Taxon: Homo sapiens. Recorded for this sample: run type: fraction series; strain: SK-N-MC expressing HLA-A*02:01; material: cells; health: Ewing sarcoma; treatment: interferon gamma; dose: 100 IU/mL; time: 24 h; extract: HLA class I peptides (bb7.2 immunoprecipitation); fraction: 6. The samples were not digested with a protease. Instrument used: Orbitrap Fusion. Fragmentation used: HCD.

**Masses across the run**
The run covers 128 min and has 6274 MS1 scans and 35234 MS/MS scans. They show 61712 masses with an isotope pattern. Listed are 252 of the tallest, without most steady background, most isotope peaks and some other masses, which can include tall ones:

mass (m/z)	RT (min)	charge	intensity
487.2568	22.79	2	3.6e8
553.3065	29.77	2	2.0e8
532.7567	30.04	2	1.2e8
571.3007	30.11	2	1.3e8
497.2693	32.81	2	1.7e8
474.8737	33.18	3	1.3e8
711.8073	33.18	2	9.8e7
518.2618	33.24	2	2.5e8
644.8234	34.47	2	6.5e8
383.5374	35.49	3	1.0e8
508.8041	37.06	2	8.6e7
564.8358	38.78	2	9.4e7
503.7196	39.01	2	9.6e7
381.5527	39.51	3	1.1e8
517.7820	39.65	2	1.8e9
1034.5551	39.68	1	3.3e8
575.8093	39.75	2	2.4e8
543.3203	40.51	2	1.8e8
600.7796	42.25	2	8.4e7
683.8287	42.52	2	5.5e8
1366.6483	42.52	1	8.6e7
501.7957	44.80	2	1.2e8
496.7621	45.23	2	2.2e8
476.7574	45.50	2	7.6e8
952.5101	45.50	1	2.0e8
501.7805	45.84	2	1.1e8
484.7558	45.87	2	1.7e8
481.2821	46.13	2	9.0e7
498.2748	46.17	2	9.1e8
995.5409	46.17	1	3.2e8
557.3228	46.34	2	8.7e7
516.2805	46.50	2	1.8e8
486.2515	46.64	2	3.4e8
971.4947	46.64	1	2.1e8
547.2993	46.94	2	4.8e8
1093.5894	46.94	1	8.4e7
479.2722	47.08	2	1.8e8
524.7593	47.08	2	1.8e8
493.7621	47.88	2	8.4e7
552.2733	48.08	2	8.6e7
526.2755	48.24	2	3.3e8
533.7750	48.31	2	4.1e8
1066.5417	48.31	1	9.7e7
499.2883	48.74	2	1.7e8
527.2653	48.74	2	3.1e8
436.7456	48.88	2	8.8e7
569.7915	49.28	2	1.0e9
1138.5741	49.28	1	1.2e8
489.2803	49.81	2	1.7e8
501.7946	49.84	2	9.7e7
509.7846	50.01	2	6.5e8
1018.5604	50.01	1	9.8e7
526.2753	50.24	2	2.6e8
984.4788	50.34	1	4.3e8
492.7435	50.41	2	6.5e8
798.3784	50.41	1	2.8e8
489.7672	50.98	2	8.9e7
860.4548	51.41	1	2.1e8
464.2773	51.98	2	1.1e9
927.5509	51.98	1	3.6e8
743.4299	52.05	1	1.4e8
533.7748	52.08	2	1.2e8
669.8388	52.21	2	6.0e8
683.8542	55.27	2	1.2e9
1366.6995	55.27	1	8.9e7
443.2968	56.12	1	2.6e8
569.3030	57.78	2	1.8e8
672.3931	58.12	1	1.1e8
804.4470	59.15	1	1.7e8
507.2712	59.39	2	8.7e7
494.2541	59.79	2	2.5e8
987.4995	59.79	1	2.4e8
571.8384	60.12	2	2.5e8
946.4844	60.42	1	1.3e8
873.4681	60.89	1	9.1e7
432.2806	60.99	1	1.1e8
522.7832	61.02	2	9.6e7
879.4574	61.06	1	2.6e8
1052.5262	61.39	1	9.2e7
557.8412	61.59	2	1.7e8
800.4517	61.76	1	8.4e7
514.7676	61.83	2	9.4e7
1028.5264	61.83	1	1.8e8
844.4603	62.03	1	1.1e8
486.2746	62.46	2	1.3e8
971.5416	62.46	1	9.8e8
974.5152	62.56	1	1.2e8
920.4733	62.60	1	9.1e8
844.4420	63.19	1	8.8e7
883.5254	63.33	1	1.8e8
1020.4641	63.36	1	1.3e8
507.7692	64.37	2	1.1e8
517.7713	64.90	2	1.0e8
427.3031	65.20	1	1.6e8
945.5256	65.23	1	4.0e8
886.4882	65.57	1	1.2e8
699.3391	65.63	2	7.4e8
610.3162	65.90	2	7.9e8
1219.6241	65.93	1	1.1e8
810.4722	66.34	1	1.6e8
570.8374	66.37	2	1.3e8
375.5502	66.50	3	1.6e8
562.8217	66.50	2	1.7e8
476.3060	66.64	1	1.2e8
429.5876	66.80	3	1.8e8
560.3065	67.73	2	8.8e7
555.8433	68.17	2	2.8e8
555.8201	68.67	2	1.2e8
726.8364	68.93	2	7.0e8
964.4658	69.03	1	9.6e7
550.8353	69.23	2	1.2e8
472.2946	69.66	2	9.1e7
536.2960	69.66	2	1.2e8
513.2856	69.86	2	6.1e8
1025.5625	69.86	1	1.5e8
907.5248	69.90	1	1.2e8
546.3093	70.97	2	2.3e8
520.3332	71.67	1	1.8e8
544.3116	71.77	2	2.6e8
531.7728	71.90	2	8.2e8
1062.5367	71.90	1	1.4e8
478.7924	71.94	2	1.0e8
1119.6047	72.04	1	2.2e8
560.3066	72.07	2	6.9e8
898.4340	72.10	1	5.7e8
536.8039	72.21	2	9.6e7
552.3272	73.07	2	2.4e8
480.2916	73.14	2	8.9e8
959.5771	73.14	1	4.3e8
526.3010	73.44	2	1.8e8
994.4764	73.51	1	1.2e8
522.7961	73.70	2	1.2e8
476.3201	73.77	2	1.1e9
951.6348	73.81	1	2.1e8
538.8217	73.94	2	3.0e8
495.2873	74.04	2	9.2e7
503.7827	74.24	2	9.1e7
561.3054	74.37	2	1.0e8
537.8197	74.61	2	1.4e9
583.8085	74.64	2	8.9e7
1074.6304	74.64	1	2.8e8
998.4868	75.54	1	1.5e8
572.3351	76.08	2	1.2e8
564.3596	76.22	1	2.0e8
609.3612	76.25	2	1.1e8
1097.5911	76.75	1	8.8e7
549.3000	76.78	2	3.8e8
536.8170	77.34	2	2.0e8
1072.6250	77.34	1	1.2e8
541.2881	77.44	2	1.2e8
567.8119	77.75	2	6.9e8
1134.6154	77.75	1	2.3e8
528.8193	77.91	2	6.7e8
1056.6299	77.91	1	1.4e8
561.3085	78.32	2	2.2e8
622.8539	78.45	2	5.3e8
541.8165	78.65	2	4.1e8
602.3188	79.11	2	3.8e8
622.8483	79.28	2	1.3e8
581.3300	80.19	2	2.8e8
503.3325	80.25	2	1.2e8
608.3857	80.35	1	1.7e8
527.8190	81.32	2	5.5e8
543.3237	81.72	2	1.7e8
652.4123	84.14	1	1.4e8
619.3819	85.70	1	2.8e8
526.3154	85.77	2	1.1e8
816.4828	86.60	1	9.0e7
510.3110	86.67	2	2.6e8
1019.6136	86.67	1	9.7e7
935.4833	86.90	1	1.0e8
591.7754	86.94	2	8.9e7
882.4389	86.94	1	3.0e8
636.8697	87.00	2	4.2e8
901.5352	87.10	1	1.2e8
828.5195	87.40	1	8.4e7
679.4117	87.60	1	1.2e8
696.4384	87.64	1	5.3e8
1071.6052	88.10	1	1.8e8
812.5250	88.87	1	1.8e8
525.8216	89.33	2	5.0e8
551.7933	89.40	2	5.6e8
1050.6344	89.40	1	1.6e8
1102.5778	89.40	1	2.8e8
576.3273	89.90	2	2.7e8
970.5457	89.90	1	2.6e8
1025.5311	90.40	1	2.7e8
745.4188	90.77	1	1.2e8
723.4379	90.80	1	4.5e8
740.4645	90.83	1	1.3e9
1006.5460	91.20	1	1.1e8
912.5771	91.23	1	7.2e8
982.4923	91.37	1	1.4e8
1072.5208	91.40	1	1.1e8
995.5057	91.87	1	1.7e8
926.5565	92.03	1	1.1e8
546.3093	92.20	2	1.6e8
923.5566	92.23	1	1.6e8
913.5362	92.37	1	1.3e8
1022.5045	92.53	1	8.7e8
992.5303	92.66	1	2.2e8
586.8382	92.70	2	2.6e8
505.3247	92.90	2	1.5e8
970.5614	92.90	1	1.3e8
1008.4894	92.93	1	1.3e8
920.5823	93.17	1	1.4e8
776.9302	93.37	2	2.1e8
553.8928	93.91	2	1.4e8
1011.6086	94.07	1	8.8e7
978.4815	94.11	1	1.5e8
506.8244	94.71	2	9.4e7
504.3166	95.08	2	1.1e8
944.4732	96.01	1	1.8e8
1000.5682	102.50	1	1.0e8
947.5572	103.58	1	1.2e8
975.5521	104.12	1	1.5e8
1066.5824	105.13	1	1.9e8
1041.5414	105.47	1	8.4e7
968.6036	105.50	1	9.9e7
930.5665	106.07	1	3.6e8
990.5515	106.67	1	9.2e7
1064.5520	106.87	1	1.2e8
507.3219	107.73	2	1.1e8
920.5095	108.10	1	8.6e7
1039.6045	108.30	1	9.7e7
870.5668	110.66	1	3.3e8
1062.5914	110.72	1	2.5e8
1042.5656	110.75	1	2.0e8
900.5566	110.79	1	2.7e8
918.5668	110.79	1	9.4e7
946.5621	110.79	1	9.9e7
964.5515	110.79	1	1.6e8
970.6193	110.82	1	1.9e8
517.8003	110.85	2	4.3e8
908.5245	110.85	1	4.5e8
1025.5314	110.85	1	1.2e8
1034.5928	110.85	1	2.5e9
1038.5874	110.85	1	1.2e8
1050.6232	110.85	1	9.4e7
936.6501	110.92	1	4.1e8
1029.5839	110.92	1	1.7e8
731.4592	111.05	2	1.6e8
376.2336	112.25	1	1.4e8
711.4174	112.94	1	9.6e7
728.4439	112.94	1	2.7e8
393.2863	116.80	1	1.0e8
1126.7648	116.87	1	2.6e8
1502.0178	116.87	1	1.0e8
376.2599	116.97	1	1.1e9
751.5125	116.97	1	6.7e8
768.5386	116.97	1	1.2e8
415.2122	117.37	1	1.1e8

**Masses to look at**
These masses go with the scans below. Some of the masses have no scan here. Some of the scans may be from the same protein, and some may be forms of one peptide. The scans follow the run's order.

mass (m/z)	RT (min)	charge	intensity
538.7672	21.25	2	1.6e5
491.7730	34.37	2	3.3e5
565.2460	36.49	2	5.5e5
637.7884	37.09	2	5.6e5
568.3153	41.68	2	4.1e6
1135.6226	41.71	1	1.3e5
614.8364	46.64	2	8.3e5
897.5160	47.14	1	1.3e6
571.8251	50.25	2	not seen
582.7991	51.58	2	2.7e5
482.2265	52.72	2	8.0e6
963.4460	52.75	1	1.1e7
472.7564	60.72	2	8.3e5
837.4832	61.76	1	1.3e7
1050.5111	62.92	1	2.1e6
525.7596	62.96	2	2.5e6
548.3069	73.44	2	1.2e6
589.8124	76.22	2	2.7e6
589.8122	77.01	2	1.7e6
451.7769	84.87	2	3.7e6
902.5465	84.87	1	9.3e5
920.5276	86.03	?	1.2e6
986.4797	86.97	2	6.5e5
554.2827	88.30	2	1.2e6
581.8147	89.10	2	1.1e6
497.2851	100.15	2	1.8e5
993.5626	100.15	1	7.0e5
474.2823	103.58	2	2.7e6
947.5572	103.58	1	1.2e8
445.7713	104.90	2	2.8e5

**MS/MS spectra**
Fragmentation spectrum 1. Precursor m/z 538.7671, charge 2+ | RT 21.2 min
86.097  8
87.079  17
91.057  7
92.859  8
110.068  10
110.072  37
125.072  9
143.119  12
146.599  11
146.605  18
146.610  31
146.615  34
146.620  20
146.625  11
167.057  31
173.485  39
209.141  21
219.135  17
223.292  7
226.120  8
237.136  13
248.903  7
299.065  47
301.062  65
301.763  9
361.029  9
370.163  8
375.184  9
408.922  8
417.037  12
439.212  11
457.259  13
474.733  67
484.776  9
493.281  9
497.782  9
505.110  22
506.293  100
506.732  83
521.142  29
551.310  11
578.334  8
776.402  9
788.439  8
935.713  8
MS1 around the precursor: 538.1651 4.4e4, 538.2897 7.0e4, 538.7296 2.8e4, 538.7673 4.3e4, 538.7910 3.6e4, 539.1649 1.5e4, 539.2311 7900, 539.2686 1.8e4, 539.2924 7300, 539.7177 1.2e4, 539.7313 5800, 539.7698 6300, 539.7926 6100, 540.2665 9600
Rank 1: unknown

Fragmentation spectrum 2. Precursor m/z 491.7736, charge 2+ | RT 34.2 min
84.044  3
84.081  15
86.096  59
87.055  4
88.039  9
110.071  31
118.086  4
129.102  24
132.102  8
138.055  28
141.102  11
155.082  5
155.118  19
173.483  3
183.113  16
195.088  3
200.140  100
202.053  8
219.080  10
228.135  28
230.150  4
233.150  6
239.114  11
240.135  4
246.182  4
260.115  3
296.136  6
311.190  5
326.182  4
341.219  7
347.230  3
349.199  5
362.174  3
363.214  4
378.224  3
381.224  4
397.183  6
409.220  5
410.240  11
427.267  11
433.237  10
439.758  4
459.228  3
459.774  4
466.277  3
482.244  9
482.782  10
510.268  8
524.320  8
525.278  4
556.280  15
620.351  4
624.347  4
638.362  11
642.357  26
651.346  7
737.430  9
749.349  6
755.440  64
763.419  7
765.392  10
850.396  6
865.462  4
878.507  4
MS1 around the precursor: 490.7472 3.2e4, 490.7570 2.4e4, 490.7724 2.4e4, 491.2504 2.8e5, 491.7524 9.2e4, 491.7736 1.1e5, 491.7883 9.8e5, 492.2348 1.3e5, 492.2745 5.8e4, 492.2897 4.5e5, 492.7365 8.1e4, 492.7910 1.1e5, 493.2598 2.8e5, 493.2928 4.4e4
Rank 1: KLANPPPM(+15.99)V (very high)
From: Ankyrin-3 (ANK3, Q12955)
Annotated peaks: [(118.086, "y1"), (362.174, "y3"), (459.228, "y4"), (556.280, "y5"), (427.267, "b4"), (524.320, "b5"), (311.190, "b6^2+"), (865.462, "b8"), (433.237, "b8^2+"), (410.240, "b4-NH3"), (459.774, "p-CH4SO^2+"), (84.081, "immonium K-NH3"), (86.096, "immonium L/I"), (87.055, "immonium N")]
Apparently also in the isolation window: NILGTHTKV (2+, m/z 491.79): b2 228.135, y2 246.182, b3 341.219, y3 347.230, y6 642.357, y7 755.440

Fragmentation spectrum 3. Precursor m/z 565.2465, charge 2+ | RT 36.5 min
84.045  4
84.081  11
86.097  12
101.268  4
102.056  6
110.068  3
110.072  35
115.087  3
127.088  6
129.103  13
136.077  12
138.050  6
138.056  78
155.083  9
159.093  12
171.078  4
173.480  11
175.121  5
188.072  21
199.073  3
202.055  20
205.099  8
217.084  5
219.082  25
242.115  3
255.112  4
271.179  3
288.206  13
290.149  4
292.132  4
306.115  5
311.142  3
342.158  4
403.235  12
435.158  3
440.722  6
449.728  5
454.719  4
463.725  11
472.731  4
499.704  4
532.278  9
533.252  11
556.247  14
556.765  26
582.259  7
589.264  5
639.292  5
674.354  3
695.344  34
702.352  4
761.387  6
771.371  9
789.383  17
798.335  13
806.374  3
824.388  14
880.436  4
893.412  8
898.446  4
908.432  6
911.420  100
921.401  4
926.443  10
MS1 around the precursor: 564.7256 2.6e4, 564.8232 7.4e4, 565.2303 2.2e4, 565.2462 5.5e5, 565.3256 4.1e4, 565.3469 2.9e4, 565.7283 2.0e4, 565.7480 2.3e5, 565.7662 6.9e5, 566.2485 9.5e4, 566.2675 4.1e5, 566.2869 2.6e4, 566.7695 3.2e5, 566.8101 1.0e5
Rank 1: AM(+15.99)SEYEDRL (very high)
From: Zinc finger homeobox protein 3 (ZFHX3, Q15911)
Annotated peaks: [(288.206, "y2"), (403.235, "y3"), (532.278, "y4"), (695.344, "y5"), (824.388, "y6"), (911.420, "y7"), (219.082, "b2"), (306.115, "b3"), (435.158, "b4"), (499.704, "b8^2+"), (271.179, "y2-NH3"), (806.374, "y6-H2O"), (893.412, "y7-H2O"), (155.083, "b2-CH4SO"), (242.115, "b3-CH4SO"), (533.252, "p-CH4SO^2+"), (556.247, "p-H2O^2+"), (84.045, "immonium E-H2O"), (86.097, "immonium L/I"), (102.056, "immonium E"), (136.077, "immonium Y")]

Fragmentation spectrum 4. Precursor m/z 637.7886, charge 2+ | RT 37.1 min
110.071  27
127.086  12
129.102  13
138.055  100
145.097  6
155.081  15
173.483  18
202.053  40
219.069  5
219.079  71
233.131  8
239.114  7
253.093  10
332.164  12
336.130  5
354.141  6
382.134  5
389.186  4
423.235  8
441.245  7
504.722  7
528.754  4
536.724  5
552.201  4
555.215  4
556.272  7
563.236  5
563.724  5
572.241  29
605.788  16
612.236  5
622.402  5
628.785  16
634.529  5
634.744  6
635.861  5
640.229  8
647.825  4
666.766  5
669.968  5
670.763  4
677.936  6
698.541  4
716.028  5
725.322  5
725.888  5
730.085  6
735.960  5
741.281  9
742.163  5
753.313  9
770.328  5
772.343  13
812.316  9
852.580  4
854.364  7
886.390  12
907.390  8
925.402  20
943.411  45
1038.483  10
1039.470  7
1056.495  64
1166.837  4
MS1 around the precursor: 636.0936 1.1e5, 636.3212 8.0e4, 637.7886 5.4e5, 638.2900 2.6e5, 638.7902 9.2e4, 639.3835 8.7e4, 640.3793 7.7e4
Rank 1: AM(+15.99)LGNSEDHTAL (very high)
From: Sorting nexin-2 (SNX2, O60749)
Annotated peaks: [(441.245, "y4"), (556.272, "y5"), (772.343, "y7"), (886.390, "y8"), (943.411, "y9"), (1056.495, "y10"), (528.754, "y10^2+"), (219.079, "b2"), (332.164, "b3"), (389.186, "b4"), (536.724, "b10^2+"), (572.241, "b11^2+"), (423.235, "y4-H2O"), (925.402, "y9-H2O"), (1038.483, "y10-H2O"), (1039.470, "y10-NH3"), (155.081, "b2-CH4SO"), (770.328, "b8-CH4SO"), (907.390, "b9-CH4SO"), (563.236, "b11-H2O^2+"), (563.724, "b11-NH3^2+"), (605.788, "p-CH4SO^2+"), (628.785, "p-H2O^2+"), (239.114, "internal-HT"), (253.093, "internal-DH"), (336.130, "internal-DHT-H2O"), (354.141, "internal-DHT"), (382.134, "internal-EDH"), (110.071, "immonium H")]

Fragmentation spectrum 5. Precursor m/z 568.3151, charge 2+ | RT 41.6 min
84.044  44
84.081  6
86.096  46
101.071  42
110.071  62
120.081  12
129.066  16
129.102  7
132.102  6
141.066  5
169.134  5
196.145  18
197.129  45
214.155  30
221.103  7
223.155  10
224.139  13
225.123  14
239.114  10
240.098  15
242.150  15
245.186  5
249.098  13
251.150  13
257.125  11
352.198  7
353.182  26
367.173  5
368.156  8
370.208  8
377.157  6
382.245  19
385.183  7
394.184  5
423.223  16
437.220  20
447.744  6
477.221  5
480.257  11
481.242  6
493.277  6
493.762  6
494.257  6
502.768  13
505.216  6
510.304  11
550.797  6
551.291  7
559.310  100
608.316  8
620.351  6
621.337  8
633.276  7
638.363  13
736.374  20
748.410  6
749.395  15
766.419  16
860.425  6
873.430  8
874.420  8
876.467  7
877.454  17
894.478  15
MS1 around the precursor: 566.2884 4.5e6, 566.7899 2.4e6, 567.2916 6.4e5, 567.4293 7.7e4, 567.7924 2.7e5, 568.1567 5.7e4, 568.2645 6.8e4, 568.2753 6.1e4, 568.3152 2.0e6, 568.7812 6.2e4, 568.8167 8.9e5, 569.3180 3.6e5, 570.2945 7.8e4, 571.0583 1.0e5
Rank 1: QLQQQQHLL (very high)
From: Zinc finger homeobox protein 3 (ZFHX3, Q15911) (or a close relative)
Annotated peaks: [(132.102, "y1"), (245.186, "y2"), (382.245, "y3"), (510.304, "y4"), (638.363, "y5"), (766.419, "y6"), (894.478, "y7"), (447.744, "y7^2+"), (242.150, "b2"), (370.208, "b3"), (502.768, "b8^2+"), (493.277, "y4-NH3"), (621.337, "y5-NH3"), (749.395, "y6-NH3"), (877.454, "y7-NH3"), (224.139, "b2-H2O"), (225.123, "b2-NH3"), (352.198, "b3-H2O"), (353.182, "b3-NH3"), (480.257, "b4-H2O"), (481.242, "b4-NH3"), (608.316, "b5-H2O"), (736.374, "b6-H2O"), (873.430, "b7-H2O"), (874.420, "b7-NH3"), (437.220, "b7-H2O^2+"), (493.762, "b8-H2O^2+"), (494.257, "b8-NH3^2+"), (101.071, "a1"), (214.155, "a2"), (559.310, "p-H2O^2+"), (223.155, "internal-HL-CO"), (251.150, "internal-HL"), (257.125, "internal-QQ"), (385.183, "internal-QQQ"), (394.184, "internal-QQH"), (84.044, "immonium Q-NH3"), (86.096, "immonium L/I"), (110.071, "immonium H")]

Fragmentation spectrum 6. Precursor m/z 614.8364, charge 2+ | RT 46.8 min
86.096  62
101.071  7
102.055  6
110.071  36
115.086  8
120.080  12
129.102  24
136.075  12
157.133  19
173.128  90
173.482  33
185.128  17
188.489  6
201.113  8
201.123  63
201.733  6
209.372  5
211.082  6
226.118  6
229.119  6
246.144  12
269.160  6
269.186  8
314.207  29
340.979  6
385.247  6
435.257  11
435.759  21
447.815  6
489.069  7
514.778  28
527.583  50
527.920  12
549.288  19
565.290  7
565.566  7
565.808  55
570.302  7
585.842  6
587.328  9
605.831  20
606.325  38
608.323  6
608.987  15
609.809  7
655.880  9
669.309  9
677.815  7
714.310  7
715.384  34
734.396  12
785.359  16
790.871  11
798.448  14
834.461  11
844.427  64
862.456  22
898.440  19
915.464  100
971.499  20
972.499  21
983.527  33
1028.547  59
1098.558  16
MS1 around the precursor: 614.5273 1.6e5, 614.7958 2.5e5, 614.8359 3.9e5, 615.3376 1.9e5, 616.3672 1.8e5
Rank 1: SLLAEQRGQNL (very high)
From: Nucleoprotein TPR (TPR, P12270)
Annotated peaks: [(246.144, "y2"), (587.328, "y5"), (715.384, "y6"), (844.427, "y7"), (915.464, "y8"), (1028.547, "y9"), (514.778, "y9^2+"), (201.123, "b2"), (314.207, "b3"), (385.247, "b4"), (798.448, "b7"), (983.527, "b9"), (549.288, "b10^2+"), (229.119, "y2-NH3"), (570.302, "y5-NH3"), (898.440, "y8-NH3"), (173.128, "a2"), (605.831, "p-H2O^2+"), (606.325, "p-NH3^2+"), (157.133, "internal-LA-CO"), (185.128, "internal-LA"), (86.096, "immonium L/I"), (101.071, "immonium Q"), (102.055, "immonium E")]

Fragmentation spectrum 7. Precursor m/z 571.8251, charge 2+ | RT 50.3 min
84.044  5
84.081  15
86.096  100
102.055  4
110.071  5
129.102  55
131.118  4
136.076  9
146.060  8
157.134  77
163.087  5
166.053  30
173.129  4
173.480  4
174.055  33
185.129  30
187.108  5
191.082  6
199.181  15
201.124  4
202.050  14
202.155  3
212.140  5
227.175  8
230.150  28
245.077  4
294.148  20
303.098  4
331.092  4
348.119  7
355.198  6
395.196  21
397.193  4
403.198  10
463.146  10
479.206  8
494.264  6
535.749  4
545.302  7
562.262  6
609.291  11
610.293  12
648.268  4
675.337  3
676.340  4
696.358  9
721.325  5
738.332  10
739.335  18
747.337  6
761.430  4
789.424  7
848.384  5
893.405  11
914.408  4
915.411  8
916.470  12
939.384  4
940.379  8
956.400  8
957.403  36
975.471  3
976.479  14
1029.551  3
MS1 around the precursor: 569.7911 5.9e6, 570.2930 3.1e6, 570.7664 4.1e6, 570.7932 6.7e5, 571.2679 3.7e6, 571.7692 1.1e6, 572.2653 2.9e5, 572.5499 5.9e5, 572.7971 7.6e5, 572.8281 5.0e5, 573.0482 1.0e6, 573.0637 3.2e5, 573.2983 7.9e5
Rank 1: ILEEIGGGQKV (high)
From: Plastin-2 (LCP1, P13796)
Annotated peaks: [(545.302, "y6"), (916.470, "y9"), (1029.551, "y10"), (227.175, "b2"), (199.181, "a2"), (84.044, "immonium E-H2O"), (84.081, "immonium K-NH3"), (86.096, "immonium L/I"), (102.055, "immonium E")]

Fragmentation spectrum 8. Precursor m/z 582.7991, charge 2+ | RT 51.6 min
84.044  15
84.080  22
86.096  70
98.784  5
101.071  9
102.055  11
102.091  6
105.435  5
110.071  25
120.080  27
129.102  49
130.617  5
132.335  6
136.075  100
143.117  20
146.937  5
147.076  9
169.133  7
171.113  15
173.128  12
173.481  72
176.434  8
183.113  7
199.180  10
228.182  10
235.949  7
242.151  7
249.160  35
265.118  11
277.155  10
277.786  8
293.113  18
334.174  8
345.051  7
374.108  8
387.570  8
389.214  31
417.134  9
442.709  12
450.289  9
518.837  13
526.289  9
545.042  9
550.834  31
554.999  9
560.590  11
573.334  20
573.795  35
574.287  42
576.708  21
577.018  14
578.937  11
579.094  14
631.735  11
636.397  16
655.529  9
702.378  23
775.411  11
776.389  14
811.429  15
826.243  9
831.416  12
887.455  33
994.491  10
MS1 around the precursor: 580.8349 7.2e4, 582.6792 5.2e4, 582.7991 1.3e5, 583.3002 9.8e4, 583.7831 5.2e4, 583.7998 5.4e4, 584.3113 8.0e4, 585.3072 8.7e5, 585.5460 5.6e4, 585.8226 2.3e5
Rank 1: GLYEEAIKNGA (very high)
From: Cytoskeleton-associated protein 2-like (CKAP2L, Q8IYA6)
Annotated peaks: [(147.076, "y2"), (389.214, "y4"), (573.334, "y6"), (702.378, "y7"), (831.416, "y8"), (994.491, "y9"), (171.113, "b2"), (334.174, "b3"), (776.389, "b7"), (887.455, "b8-NH3"), (143.117, "a2"), (573.795, "p-H2O^2+"), (574.287, "p-NH3^2+"), (84.044, "immonium E-H2O"), (84.080, "immonium K-NH3"), (86.096, "immonium L/I"), (102.055, "immonium E"), (136.075, "immonium Y")]

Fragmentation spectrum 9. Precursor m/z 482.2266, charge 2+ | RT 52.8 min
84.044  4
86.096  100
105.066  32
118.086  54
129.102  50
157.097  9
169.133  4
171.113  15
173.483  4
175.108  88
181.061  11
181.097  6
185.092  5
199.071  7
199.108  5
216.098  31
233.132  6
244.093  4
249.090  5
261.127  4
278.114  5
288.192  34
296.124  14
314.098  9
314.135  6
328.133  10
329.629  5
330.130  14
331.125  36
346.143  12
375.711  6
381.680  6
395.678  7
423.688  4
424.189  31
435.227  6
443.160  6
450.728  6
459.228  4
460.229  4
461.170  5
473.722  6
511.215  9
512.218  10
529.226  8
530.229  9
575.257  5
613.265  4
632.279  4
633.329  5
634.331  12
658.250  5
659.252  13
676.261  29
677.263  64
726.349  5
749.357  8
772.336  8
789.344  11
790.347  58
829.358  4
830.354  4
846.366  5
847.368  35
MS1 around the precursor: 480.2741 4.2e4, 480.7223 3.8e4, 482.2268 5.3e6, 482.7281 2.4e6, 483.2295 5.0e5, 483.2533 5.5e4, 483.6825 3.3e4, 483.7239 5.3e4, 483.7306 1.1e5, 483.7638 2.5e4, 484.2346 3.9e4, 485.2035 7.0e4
Rank 1: SQDPTM(+15.99)IGV (very high)
From: 26S proteasome non-ATPase regulatory subunit 5 (PSMD5, Q16401)
Annotated peaks: [(118.086, "y1"), (175.108, "y2"), (288.192, "y3"), (435.227, "y4"), (633.329, "y6"), (216.098, "b2"), (331.125, "b3"), (529.226, "b5"), (676.261, "b6"), (789.344, "b7"), (846.366, "b8"), (157.097, "y2-H2O"), (199.071, "b2-NH3"), (314.098, "b3-NH3"), (511.215, "b5-H2O"), (658.250, "b6-H2O"), (171.113, "internal-IG"), (181.097, "internal-PT-H2O"), (199.108, "internal-PT"), (233.132, "internal-M(+15.99)I-CO"), (244.093, "internal-QD"), (249.090, "internal-TM(+15.99)"), (261.127, "internal-M(+15.99)I"), (296.124, "internal-DPT-H2O"), (314.135, "internal-DPT"), (328.133, "internal-PTM(+15.99)-H2O"), (346.143, "internal-PTM(+15.99)"), (459.228, "internal-PTM(+15.99)I"), (461.170, "internal-DPTM(+15.99)"), (84.044, "immonium Q-NH3"), (86.096, "immonium L/I")]

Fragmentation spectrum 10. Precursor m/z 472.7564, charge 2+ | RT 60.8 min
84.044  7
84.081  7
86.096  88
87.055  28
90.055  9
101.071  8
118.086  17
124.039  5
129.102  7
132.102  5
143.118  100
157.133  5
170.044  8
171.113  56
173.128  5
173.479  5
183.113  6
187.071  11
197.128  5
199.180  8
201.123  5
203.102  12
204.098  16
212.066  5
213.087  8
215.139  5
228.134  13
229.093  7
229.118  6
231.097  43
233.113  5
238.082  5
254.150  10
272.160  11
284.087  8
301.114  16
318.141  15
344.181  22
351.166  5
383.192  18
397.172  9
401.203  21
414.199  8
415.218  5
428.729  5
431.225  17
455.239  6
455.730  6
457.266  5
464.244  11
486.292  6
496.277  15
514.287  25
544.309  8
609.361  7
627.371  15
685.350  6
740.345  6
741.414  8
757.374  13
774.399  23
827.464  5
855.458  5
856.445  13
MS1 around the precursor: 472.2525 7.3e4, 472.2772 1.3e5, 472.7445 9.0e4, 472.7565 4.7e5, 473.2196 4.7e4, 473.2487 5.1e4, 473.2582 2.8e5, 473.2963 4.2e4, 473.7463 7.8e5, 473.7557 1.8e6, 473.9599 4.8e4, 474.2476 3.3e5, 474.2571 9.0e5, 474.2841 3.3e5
Rank 1: AVTEILNNA (very high)
From: 26S proteasome non-ATPase regulatory subunit 5 (PSMD5, Q16401)
Annotated peaks: [(90.055, "y1"), (204.098, "y2"), (318.141, "y3"), (431.225, "y4"), (544.309, "y5"), (774.399, "y7"), (171.113, "b2"), (272.160, "b3"), (401.203, "b4"), (514.287, "b5"), (627.371, "b6"), (741.414, "b7"), (855.458, "b8"), (187.071, "y2-NH3"), (301.114, "y3-NH3"), (414.199, "y4-NH3"), (757.374, "y7-NH3"), (856.445, "y8-NH3"), (254.150, "b3-H2O"), (383.192, "b4-H2O"), (496.277, "b5-H2O"), (609.361, "b6-H2O"), (143.118, "a2"), (486.292, "a5"), (827.464, "a8"), (464.244, "p-NH3^2+"), (173.128, "internal-VT-CO"), (183.113, "internal-VT-H2O"), (201.123, "internal-VT"), (203.102, "internal-TE-CO"), (213.087, "internal-TE-H2O"), (228.134, "internal-LN"), (229.093, "internal-NN"), (231.097, "internal-TE"), (344.181, "internal-TEI"), (457.266, "internal-TEIL"), (84.044, "immonium E-H2O"), (86.096, "immonium L/I"), (87.055, "immonium N")]

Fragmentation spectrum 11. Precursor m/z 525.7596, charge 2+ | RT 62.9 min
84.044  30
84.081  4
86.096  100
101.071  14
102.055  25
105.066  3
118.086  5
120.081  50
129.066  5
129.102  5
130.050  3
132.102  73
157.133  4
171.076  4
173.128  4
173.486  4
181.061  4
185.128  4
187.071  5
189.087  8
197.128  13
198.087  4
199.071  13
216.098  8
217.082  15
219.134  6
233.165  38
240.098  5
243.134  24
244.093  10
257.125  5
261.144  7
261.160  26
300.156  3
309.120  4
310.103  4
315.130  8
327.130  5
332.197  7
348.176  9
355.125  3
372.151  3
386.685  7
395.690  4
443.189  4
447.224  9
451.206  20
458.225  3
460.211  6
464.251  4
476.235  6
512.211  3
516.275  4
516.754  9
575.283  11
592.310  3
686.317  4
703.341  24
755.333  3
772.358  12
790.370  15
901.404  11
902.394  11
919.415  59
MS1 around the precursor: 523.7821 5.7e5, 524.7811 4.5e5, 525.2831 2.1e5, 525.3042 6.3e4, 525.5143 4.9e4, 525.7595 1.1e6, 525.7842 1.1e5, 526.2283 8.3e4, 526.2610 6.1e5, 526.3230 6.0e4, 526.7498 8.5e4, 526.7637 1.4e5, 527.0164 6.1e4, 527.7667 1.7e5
Rank 1: FLADQQSEI (very high)
From: Nucleoprotein TPR (TPR, P12270)
Annotated peaks: [(132.102, "y1"), (261.144, "y2"), (348.176, "y3"), (476.235, "y4"), (261.160, "b2"), (332.197, "b3"), (447.224, "b4"), (575.283, "b5"), (703.341, "b6"), (790.370, "b7"), (919.415, "b8"), (243.134, "y2-H2O"), (458.225, "y4-H2O"), (686.317, "b6-NH3"), (772.358, "b7-H2O"), (901.404, "b8-H2O"), (902.394, "b8-NH3"), (233.165, "a2"), (516.754, "p-H2O^2+"), (157.133, "internal-LA-CO"), (185.128, "internal-LA"), (187.071, "internal-AD"), (189.087, "internal-SE-CO"), (198.087, "internal-QS-H2O"), (199.071, "internal-SE-H2O"), (216.098, "internal-QS"), (217.082, "internal-SE"), (244.093, "internal-DQ"), (257.125, "internal-QQ"), (300.156, "internal-LAD"), (315.130, "internal-ADQ"), (372.151, "internal-DQQ"), (443.189, "internal-ADQQ"), (84.044, "immonium E-H2O"), (86.096, "immonium L/I"), (101.071, "immonium Q"), (102.055, "immonium E"), (120.081, "immonium F")]

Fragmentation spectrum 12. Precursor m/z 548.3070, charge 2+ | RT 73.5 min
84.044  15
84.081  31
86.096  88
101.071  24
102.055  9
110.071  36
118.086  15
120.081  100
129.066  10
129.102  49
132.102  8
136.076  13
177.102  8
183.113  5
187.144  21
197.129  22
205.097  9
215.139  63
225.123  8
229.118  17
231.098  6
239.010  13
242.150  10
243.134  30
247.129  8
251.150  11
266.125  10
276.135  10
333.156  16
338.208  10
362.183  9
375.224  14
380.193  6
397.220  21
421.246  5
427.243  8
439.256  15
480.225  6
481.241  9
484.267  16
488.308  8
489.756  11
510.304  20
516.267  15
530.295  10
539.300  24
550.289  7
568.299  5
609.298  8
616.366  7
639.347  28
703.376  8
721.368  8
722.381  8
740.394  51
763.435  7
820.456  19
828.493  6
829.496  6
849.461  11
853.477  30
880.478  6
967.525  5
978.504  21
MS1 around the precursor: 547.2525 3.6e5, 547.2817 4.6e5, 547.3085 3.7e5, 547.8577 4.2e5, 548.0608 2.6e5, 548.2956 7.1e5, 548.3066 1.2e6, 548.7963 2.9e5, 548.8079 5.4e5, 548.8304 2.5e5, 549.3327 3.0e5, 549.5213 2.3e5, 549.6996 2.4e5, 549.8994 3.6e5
Rank 1: ELLTELHQL (very high)
From: SAGA-associated factor 29 (SGF29, Q96ES7)
Annotated peaks: [(132.102, "y1"), (397.220, "y3"), (510.304, "y4"), (639.347, "y5"), (740.394, "y6"), (853.477, "y7"), (427.243, "y7^2+"), (243.134, "b2"), (242.150, "y2-H2O"), (380.193, "y3-NH3"), (722.381, "y6-H2O"), (225.123, "b2-H2O"), (338.208, "b3-H2O"), (439.256, "b4-H2O"), (568.299, "b5-H2O"), (102.055, "a1"), (215.139, "a2"), (539.300, "p-H2O^2+"), (231.098, "internal-TE"), (251.150, "internal-LH"), (266.125, "internal-HQ"), (481.241, "internal-TELH"), (84.044, "immonium E-H2O"), (86.096, "immonium L/I"), (101.071, "immonium Q"), (110.071, "immonium H")]
Apparently also in the isolation window: GAFGFQLKEV (2+, m/z 548.30): y1 118.086, b2 129.066, y2 247.129, b3 276.135, b4 333.156, y3 375.224, b5 480.225, y4 488.308, y5 616.366, b7 721.368, y6 763.435, y7 820.456, b8 849.461, y8 967.525, b9 978.504

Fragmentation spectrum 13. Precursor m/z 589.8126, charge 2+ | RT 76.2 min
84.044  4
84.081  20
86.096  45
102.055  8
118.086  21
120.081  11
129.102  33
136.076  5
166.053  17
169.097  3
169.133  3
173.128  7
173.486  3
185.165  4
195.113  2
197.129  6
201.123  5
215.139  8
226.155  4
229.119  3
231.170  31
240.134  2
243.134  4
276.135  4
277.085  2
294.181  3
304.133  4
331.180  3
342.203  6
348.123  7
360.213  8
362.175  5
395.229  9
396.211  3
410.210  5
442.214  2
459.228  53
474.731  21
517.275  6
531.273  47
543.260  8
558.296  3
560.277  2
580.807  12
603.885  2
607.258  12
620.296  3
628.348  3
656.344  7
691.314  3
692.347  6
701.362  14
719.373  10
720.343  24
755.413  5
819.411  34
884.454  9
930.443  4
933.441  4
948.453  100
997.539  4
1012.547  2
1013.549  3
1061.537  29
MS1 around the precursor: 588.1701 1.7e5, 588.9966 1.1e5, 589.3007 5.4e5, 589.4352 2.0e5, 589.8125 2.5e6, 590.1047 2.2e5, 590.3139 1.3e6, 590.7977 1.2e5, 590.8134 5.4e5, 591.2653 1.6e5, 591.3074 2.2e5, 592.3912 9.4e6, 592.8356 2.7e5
Rank 1: KMAEM(+15.99)LVELV (high)
From: MORF4 family-associated protein 1-like 1 (MRFAP1L1, Q96HT8) (or a close relative)
Annotated peaks: [(118.086, "y1"), (231.170, "y2"), (360.213, "y3"), (331.180, "b3"), (607.258, "b5"), (304.133, "b5^2+"), (720.343, "b6"), (819.411, "b7"), (410.210, "b7^2+"), (948.453, "b8"), (474.731, "b8^2+"), (1061.537, "b9"), (531.273, "b9^2+"), (342.203, "y3-H2O"), (442.214, "b4-H2O"), (543.260, "b5-CH4SO"), (656.344, "b6-CH4SO"), (755.413, "b7-CH4SO"), (884.454, "b8-CH4SO"), (930.443, "b8-H2O"), (997.539, "b9-CH4SO"), (692.347, "a6"), (580.807, "p-H2O^2+"), (215.139, "internal-EL-CO"), (229.119, "internal-VE"), (243.134, "internal-EL"), (277.085, "internal-EM(+15.99)"), (348.123, "internal-AEM(+15.99)"), (84.044, "immonium E-H2O"), (84.081, "immonium K-NH3"), (86.096, "immonium L/I"), (102.055, "immonium E")]
Apparently also in the isolation window: SLFQGSVPPVM(+15.99) (2+, m/z 589.30): y1 166.053, b2 201.123, y3 362.175, y4 459.228, y5 558.296, b7 719.373, b10 1012.547

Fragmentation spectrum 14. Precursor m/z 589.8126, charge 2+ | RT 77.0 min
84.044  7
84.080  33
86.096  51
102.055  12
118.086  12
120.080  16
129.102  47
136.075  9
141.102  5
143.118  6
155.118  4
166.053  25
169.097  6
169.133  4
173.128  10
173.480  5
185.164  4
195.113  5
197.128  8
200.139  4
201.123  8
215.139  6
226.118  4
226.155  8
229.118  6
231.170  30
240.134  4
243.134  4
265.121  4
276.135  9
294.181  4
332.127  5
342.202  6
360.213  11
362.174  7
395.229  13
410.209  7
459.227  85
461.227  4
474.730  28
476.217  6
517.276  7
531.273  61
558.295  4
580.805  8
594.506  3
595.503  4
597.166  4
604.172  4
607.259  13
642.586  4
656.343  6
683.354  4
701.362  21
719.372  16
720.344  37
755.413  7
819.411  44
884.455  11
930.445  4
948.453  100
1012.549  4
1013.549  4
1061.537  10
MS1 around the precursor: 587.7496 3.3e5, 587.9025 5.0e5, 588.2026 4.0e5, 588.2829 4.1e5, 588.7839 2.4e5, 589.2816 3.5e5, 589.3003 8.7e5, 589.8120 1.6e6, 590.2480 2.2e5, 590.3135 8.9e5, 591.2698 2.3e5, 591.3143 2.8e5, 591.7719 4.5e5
Same precursor as scan 13. A modification may sit on another residue here, which would move the fragments between the two sites. Recurring here: that scan's b7^2+, b8, b8^2+, b9, b9^2+, y1, y2 and y3.
Rank 1: KM(+15.99)AEMLVELV (very high)
From: MORF4 family-associated protein 1-like 1 (MRFAP1L1, Q96HT8) (or a close relative)
Annotated peaks: [(118.086, "y1"), (231.170, "y2"), (360.213, "y3"), (276.135, "b2"), (476.217, "b4"), (607.259, "b5"), (720.344, "b6"), (819.411, "b7"), (410.209, "b7^2+"), (948.453, "b8"), (474.730, "b8^2+"), (1061.537, "b9"), (531.273, "b9^2+"), (342.202, "y3-H2O"), (656.343, "b6-CH4SO"), (755.413, "b7-CH4SO"), (884.455, "b8-CH4SO"), (930.445, "b8-H2O"), (580.805, "p-H2O^2+"), (215.139, "internal-EL-CO"), (229.118, "internal-VE"), (243.134, "internal-EL"), (332.127, "internal-AEM"), (84.044, "immonium E-H2O"), (84.080, "immonium K-NH3"), (86.096, "immonium L/I"), (102.055, "immonium E")]
Apparently also in the isolation window: SLFQGSVPPVM(+15.99) (2+, m/z 589.30): y1 166.053, b2 201.123, y2 265.121, y3 362.174, y4 459.227, y5 558.295, b7 719.372, b10 1012.549

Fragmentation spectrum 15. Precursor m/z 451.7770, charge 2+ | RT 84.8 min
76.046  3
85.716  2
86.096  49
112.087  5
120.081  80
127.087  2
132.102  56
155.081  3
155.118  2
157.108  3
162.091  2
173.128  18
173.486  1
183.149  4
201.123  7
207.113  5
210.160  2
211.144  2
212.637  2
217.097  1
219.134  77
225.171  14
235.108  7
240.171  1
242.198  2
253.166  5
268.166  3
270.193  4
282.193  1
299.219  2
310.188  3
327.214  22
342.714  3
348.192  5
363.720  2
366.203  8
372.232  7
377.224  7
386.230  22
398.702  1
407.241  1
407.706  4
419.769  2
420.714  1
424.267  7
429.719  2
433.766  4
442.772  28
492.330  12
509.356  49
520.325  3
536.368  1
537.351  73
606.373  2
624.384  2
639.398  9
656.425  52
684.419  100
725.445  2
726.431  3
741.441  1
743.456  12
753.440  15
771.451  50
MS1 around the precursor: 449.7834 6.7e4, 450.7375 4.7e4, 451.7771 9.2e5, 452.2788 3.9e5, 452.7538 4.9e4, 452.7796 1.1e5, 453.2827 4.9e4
Rank 1: RLGPLFSL (very high)
From: 26S proteasome non-ATPase regulatory subunit 5 (PSMD5, Q16401)
Annotated peaks: [(132.102, "y1"), (219.134, "y2"), (366.203, "y3"), (270.193, "b2"), (327.214, "b3"), (424.267, "b4"), (212.637, "b4^2+"), (537.351, "b5"), (684.419, "b6"), (342.714, "b6^2+"), (771.451, "b7"), (386.230, "b7^2+"), (201.123, "y2-H2O"), (348.192, "y3-H2O"), (253.166, "b2-NH3"), (310.188, "b3-NH3"), (407.241, "b4-NH3"), (520.325, "b5-NH3"), (753.440, "b7-H2O"), (377.224, "b7-H2O^2+"), (242.198, "a2"), (299.219, "a3"), (509.356, "a5"), (656.425, "a6"), (743.456, "a7"), (442.772, "p-H2O^2+"), (127.087, "internal-GP-CO"), (155.081, "internal-GP"), (183.149, "internal-PL-CO"), (207.113, "internal-FS-CO"), (211.144, "internal-PL"), (217.097, "internal-FS-H2O"), (235.108, "internal-FS"), (268.166, "internal-LGP"), (86.096, "immonium L/I"), (112.087, "immonium R-NH3"), (120.081, "immonium F")]

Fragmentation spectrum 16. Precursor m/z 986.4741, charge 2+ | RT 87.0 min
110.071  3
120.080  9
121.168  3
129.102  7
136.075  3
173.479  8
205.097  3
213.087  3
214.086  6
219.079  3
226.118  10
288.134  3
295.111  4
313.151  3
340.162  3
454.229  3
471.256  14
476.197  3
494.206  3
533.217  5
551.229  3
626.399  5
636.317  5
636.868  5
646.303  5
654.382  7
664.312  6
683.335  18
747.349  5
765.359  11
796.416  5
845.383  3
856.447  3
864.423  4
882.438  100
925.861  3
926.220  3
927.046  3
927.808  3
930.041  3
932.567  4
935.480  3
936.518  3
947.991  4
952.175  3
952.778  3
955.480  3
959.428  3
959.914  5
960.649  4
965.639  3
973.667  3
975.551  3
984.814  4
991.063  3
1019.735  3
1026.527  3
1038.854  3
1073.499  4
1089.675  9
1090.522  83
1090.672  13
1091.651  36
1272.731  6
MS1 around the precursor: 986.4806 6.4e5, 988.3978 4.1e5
Rank 1: none found

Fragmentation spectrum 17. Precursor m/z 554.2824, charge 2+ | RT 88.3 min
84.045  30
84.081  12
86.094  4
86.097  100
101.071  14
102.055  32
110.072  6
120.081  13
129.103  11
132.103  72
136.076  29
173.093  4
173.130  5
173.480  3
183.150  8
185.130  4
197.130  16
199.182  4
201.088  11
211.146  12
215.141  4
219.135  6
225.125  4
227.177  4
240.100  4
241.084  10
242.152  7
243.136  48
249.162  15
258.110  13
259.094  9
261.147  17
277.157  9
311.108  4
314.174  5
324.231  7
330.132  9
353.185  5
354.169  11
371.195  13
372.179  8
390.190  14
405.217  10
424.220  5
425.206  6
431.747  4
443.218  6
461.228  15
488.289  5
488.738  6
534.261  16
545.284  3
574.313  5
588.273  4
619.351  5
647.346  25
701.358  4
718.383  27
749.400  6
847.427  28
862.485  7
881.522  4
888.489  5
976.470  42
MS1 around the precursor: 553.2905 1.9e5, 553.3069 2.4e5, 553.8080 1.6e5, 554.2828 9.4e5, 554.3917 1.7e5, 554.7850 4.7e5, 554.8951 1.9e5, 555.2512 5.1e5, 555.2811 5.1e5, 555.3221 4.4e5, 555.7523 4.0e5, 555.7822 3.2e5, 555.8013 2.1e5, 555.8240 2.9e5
Rank 1: YLQELAEEL (very high)
From: General transcription factor 3C polypeptide 2 (GTF3C2, Q8WUA4)
Annotated peaks: [(132.103, "y1"), (261.147, "y2"), (390.190, "y3"), (461.228, "y4"), (574.313, "y5"), (277.157, "b2"), (405.217, "b3"), (534.261, "b4"), (647.346, "b5"), (718.383, "b6"), (847.427, "b7"), (976.470, "b8"), (243.136, "y2-H2O"), (372.179, "y3-H2O"), (443.218, "y4-H2O"), (701.358, "b6-NH3"), (249.162, "a2"), (619.351, "a5"), (545.284, "p-H2O^2+"), (173.093, "internal-AE-CO"), (185.130, "internal-LA"), (201.088, "internal-AE"), (240.100, "internal-QE-H2O"), (241.084, "internal-EE-H2O"), (242.152, "internal-LQ"), (258.110, "internal-QE"), (259.094, "internal-EE"), (314.174, "internal-ELA"), (330.132, "internal-AEE"), (353.185, "internal-LQE-H2O"), (371.195, "internal-LQE"), (84.045, "immonium E-H2O"), (86.097, "immonium L/I"), (101.071, "immonium Q"), (102.055, "immonium E"), (136.076, "immonium Y")]

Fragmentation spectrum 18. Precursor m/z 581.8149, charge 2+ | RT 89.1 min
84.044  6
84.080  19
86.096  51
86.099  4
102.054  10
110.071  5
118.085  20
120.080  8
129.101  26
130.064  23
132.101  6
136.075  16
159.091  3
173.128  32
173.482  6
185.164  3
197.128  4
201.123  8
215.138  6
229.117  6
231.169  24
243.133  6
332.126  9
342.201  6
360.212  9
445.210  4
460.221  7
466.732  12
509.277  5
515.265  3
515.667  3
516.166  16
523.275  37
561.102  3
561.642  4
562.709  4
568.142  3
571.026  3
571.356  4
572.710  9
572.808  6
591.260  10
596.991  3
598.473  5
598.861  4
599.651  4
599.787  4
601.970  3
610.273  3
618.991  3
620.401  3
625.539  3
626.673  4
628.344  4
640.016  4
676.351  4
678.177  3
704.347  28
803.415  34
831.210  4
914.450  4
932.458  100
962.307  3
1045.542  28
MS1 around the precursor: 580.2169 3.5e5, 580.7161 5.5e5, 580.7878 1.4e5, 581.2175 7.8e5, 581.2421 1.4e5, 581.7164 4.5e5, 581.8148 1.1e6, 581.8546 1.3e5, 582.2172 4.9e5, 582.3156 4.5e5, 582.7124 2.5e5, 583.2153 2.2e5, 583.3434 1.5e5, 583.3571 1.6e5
Compared with scan 13, this peptide measures about 16.00 Da lighter. Shared peaks include that scan's y1, y2 and y3. Moved by the same mass, divided by the ion's charge: scan 13's b5 to 591.260, b6 to 704.347, b7 to 803.415, b8 to 932.458, b8^2+ to 466.732.
Rank 1: KMAEMLVELV (very high)
From: MORF4 family-associated protein 1-like 1 (MRFAP1L1, Q96HT8) (or a close relative)
Annotated peaks: [(118.085, "y1"), (231.169, "y2"), (360.212, "y3"), (460.221, "b4"), (591.260, "b5"), (704.347, "b6"), (803.415, "b7"), (932.458, "b8"), (466.732, "b8^2+"), (1045.542, "b9"), (523.275, "b9^2+"), (342.201, "y3-H2O"), (914.450, "b8-H2O"), (676.351, "a6"), (572.808, "p-H2O^2+"), (201.123, "internal-VE-CO"), (215.138, "internal-EL-CO"), (229.117, "internal-VE"), (243.133, "internal-EL"), (332.126, "internal-MAE"), (445.210, "internal-AEML"), (84.044, "immonium E-H2O"), (84.080, "immonium K-NH3"), (86.096, "immonium L/I"), (102.054, "immonium E")]

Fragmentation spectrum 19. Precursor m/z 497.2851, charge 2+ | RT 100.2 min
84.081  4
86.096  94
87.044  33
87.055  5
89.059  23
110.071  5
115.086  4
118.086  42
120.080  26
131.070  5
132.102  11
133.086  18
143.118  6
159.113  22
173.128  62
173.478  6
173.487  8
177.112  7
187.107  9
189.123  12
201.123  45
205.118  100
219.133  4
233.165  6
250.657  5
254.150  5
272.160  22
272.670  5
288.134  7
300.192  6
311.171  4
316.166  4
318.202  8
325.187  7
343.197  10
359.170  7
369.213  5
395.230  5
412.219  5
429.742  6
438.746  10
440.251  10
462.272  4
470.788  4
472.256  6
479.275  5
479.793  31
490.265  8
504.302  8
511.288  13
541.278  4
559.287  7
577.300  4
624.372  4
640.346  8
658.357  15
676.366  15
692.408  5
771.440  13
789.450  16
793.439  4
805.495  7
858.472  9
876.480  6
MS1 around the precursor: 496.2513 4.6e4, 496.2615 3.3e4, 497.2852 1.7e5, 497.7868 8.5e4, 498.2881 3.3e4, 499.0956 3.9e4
Rank 1: SLAAFSVISV (very high)
From: Reticulon-3 (RTN3, O95197)
Annotated peaks: [(118.086, "y1"), (205.118, "y2"), (318.202, "y3"), (504.302, "y5"), (793.439, "y8"), (201.123, "b2"), (272.160, "b3"), (343.197, "b4"), (490.265, "b5"), (577.300, "b6"), (676.366, "b7"), (789.450, "b8"), (876.480, "b9"), (187.107, "y2-H2O"), (300.192, "y3-H2O"), (254.150, "b3-H2O"), (325.187, "b4-H2O"), (472.256, "b5-H2O"), (559.287, "b6-H2O"), (658.357, "b7-H2O"), (771.440, "b8-H2O"), (858.472, "b9-H2O"), (173.128, "a2"), (462.272, "a5"), (86.096, "immonium L/I"), (120.080, "immonium F")]

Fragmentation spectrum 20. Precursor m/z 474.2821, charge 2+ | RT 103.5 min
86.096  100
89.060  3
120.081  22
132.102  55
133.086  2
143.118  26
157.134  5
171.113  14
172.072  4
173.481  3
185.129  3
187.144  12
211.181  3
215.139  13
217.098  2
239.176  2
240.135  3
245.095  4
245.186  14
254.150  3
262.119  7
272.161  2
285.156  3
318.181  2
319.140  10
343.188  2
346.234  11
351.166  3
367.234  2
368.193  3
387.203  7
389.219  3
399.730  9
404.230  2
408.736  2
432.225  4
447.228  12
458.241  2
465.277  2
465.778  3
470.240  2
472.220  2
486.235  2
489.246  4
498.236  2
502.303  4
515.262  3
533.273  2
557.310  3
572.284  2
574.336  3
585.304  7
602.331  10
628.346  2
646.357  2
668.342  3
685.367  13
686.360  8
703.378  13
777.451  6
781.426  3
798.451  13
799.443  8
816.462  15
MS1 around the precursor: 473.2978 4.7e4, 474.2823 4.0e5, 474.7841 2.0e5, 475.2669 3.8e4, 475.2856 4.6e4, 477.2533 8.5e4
Rank 1: AVFNGITLL (very high)
From: Reticulon-3 (RTN3, O95197)
Annotated peaks: [(132.102, "y1"), (245.186, "y2"), (346.234, "y3"), (777.451, "y7"), (171.113, "b2"), (318.181, "b3"), (432.225, "b4"), (489.246, "b5"), (602.331, "b6"), (703.378, "b7"), (816.462, "b8"), (472.220, "b5-NH3"), (585.304, "b6-NH3"), (685.367, "b7-H2O"), (798.451, "b8-H2O"), (799.443, "b8-NH3"), (143.118, "a2"), (404.230, "a4"), (574.336, "a6"), (465.277, "p-H2O^2+"), (172.072, "internal-NG"), (187.144, "internal-IT-CO"), (215.139, "internal-IT"), (254.150, "internal-GIT-H2O"), (262.119, "internal-FN"), (272.161, "internal-GIT"), (285.156, "internal-NGI"), (319.140, "internal-FNG"), (86.096, "immonium L/I"), (120.081, "immonium F")]

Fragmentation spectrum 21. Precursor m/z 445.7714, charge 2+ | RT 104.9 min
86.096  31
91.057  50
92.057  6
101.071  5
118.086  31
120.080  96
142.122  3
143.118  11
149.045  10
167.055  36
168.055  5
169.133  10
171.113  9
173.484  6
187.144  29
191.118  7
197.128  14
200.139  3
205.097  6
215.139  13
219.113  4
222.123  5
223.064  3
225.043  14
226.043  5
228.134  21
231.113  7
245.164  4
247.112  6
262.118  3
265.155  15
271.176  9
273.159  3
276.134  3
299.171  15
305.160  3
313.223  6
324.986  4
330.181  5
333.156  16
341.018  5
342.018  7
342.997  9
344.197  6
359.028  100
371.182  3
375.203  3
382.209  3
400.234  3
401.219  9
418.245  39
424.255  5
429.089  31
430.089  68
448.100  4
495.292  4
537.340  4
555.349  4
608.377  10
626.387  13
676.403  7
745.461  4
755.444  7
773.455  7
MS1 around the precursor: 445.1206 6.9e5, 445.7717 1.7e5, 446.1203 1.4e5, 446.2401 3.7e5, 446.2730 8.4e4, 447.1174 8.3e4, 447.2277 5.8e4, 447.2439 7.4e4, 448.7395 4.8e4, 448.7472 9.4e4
Rank 1: TILGGIAFV (low) or LTAGVLAFV (very low)
More than one sequence is compatible with the scan.
From: E3 ubiquitin-protein ligase MARCHF5 (MARCHF5, Q9NX47), if the peptide is right
Annotated peaks, taking the likeliest candidate: [(118.086, "y1"), (265.155, "y2"), (676.403, "y7"), (215.139, "b2"), (555.349, "b6"), (626.387, "b7"), (773.455, "b8"), (197.128, "b2-H2O"), (424.255, "b5-H2O"), (537.340, "b6-H2O"), (608.377, "b7-H2O"), (755.444, "b8-H2O"), (187.144, "a2"), (745.461, "a8"), (228.134, "internal-LGG"), (299.171, "internal-GGIA"), (86.096, "immonium L/I"), (120.080, "immonium F")]

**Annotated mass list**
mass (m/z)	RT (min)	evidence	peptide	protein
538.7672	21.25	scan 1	not assigned	-
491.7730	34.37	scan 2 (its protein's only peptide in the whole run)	KLANPPPM(+15.99)V	ANK3 (rests on one peptide)
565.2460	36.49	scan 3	AM(+15.99)SEYEDRL	ZFHX3
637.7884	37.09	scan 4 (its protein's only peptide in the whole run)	AM(+15.99)LGNSEDHTAL	SNX2 (rests on one peptide)
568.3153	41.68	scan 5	QLQQQQHLL	ZFHX3 (or a close relative)
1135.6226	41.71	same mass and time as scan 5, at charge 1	QLQQQQHLL	ZFHX3 (or a close relative)
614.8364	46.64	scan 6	SLLAEQRGQNL	TPR
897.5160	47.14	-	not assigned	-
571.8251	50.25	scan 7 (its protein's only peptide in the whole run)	ILEEIGGGQKV	LCP1 (rests on one peptide)
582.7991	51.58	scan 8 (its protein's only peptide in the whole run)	GLYEEAIKNGA	CKAP2L (rests on one peptide)
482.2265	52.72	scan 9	SQDPTM(+15.99)IGV	PSMD5
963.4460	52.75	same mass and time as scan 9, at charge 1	SQDPTM(+15.99)IGV	PSMD5
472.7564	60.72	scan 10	AVTEILNNA	PSMD5
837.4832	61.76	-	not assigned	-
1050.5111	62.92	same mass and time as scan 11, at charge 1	FLADQQSEI	TPR
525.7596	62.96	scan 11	FLADQQSEI	TPR
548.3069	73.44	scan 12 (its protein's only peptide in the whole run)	ELLTELHQL	SGF29 (rests on one peptide)
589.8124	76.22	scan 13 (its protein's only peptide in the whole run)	KMAEM(+15.99)LVELV	MRFAP1L1 (or a close relative) (rests on one peptide)
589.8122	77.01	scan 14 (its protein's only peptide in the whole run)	KM(+15.99)AEMLVELV	MRFAP1L1 (or a close relative) (rests on one peptide)
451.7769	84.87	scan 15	RLGPLFSL	PSMD5
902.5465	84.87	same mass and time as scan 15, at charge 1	RLGPLFSL	PSMD5
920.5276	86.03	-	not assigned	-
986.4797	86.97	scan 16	not assigned	-
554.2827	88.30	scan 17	YLQELAEEL	GTF3C2
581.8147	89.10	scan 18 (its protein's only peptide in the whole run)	KMAEMLVELV	MRFAP1L1 (or a close relative) (rests on one peptide)
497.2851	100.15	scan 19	SLAAFSVISV	RTN3
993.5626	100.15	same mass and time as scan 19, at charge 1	SLAAFSVISV	RTN3
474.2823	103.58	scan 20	AVFNGITLL	RTN3
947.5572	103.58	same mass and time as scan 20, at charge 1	AVFNGITLL	RTN3
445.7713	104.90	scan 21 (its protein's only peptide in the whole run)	TILGGIAFV (uncertain)	MARCHF5, if the peptide is right (rests on one peptide)

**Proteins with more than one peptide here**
- Scans 3 and 5: 2 peptides of Zinc finger homeobox protein 3 (ZFHX3, Q15911). These scans cover residues 1789-1797 and 2882-2890 of its 3703 residues. 1 of the peptides could also come from a close relative.
- Scans 6 and 11: 2 peptides of Nucleoprotein TPR (TPR, P12270). These scans cover residues 28-36 and 804-814 of its 2363 residues.
- Scans 9, 10 and 15: 3 peptides of 26S proteasome non-ATPase regulatory subunit 5 (PSMD5, Q16401). These scans cover residues 45-52, 116-124 and 306-314 of its 504 residues.
- Scans 19 and 20: 2 peptides of Reticulon-3 (RTN3, O95197). These scans cover residues 869-878 and 972-980 of its 1032 residues.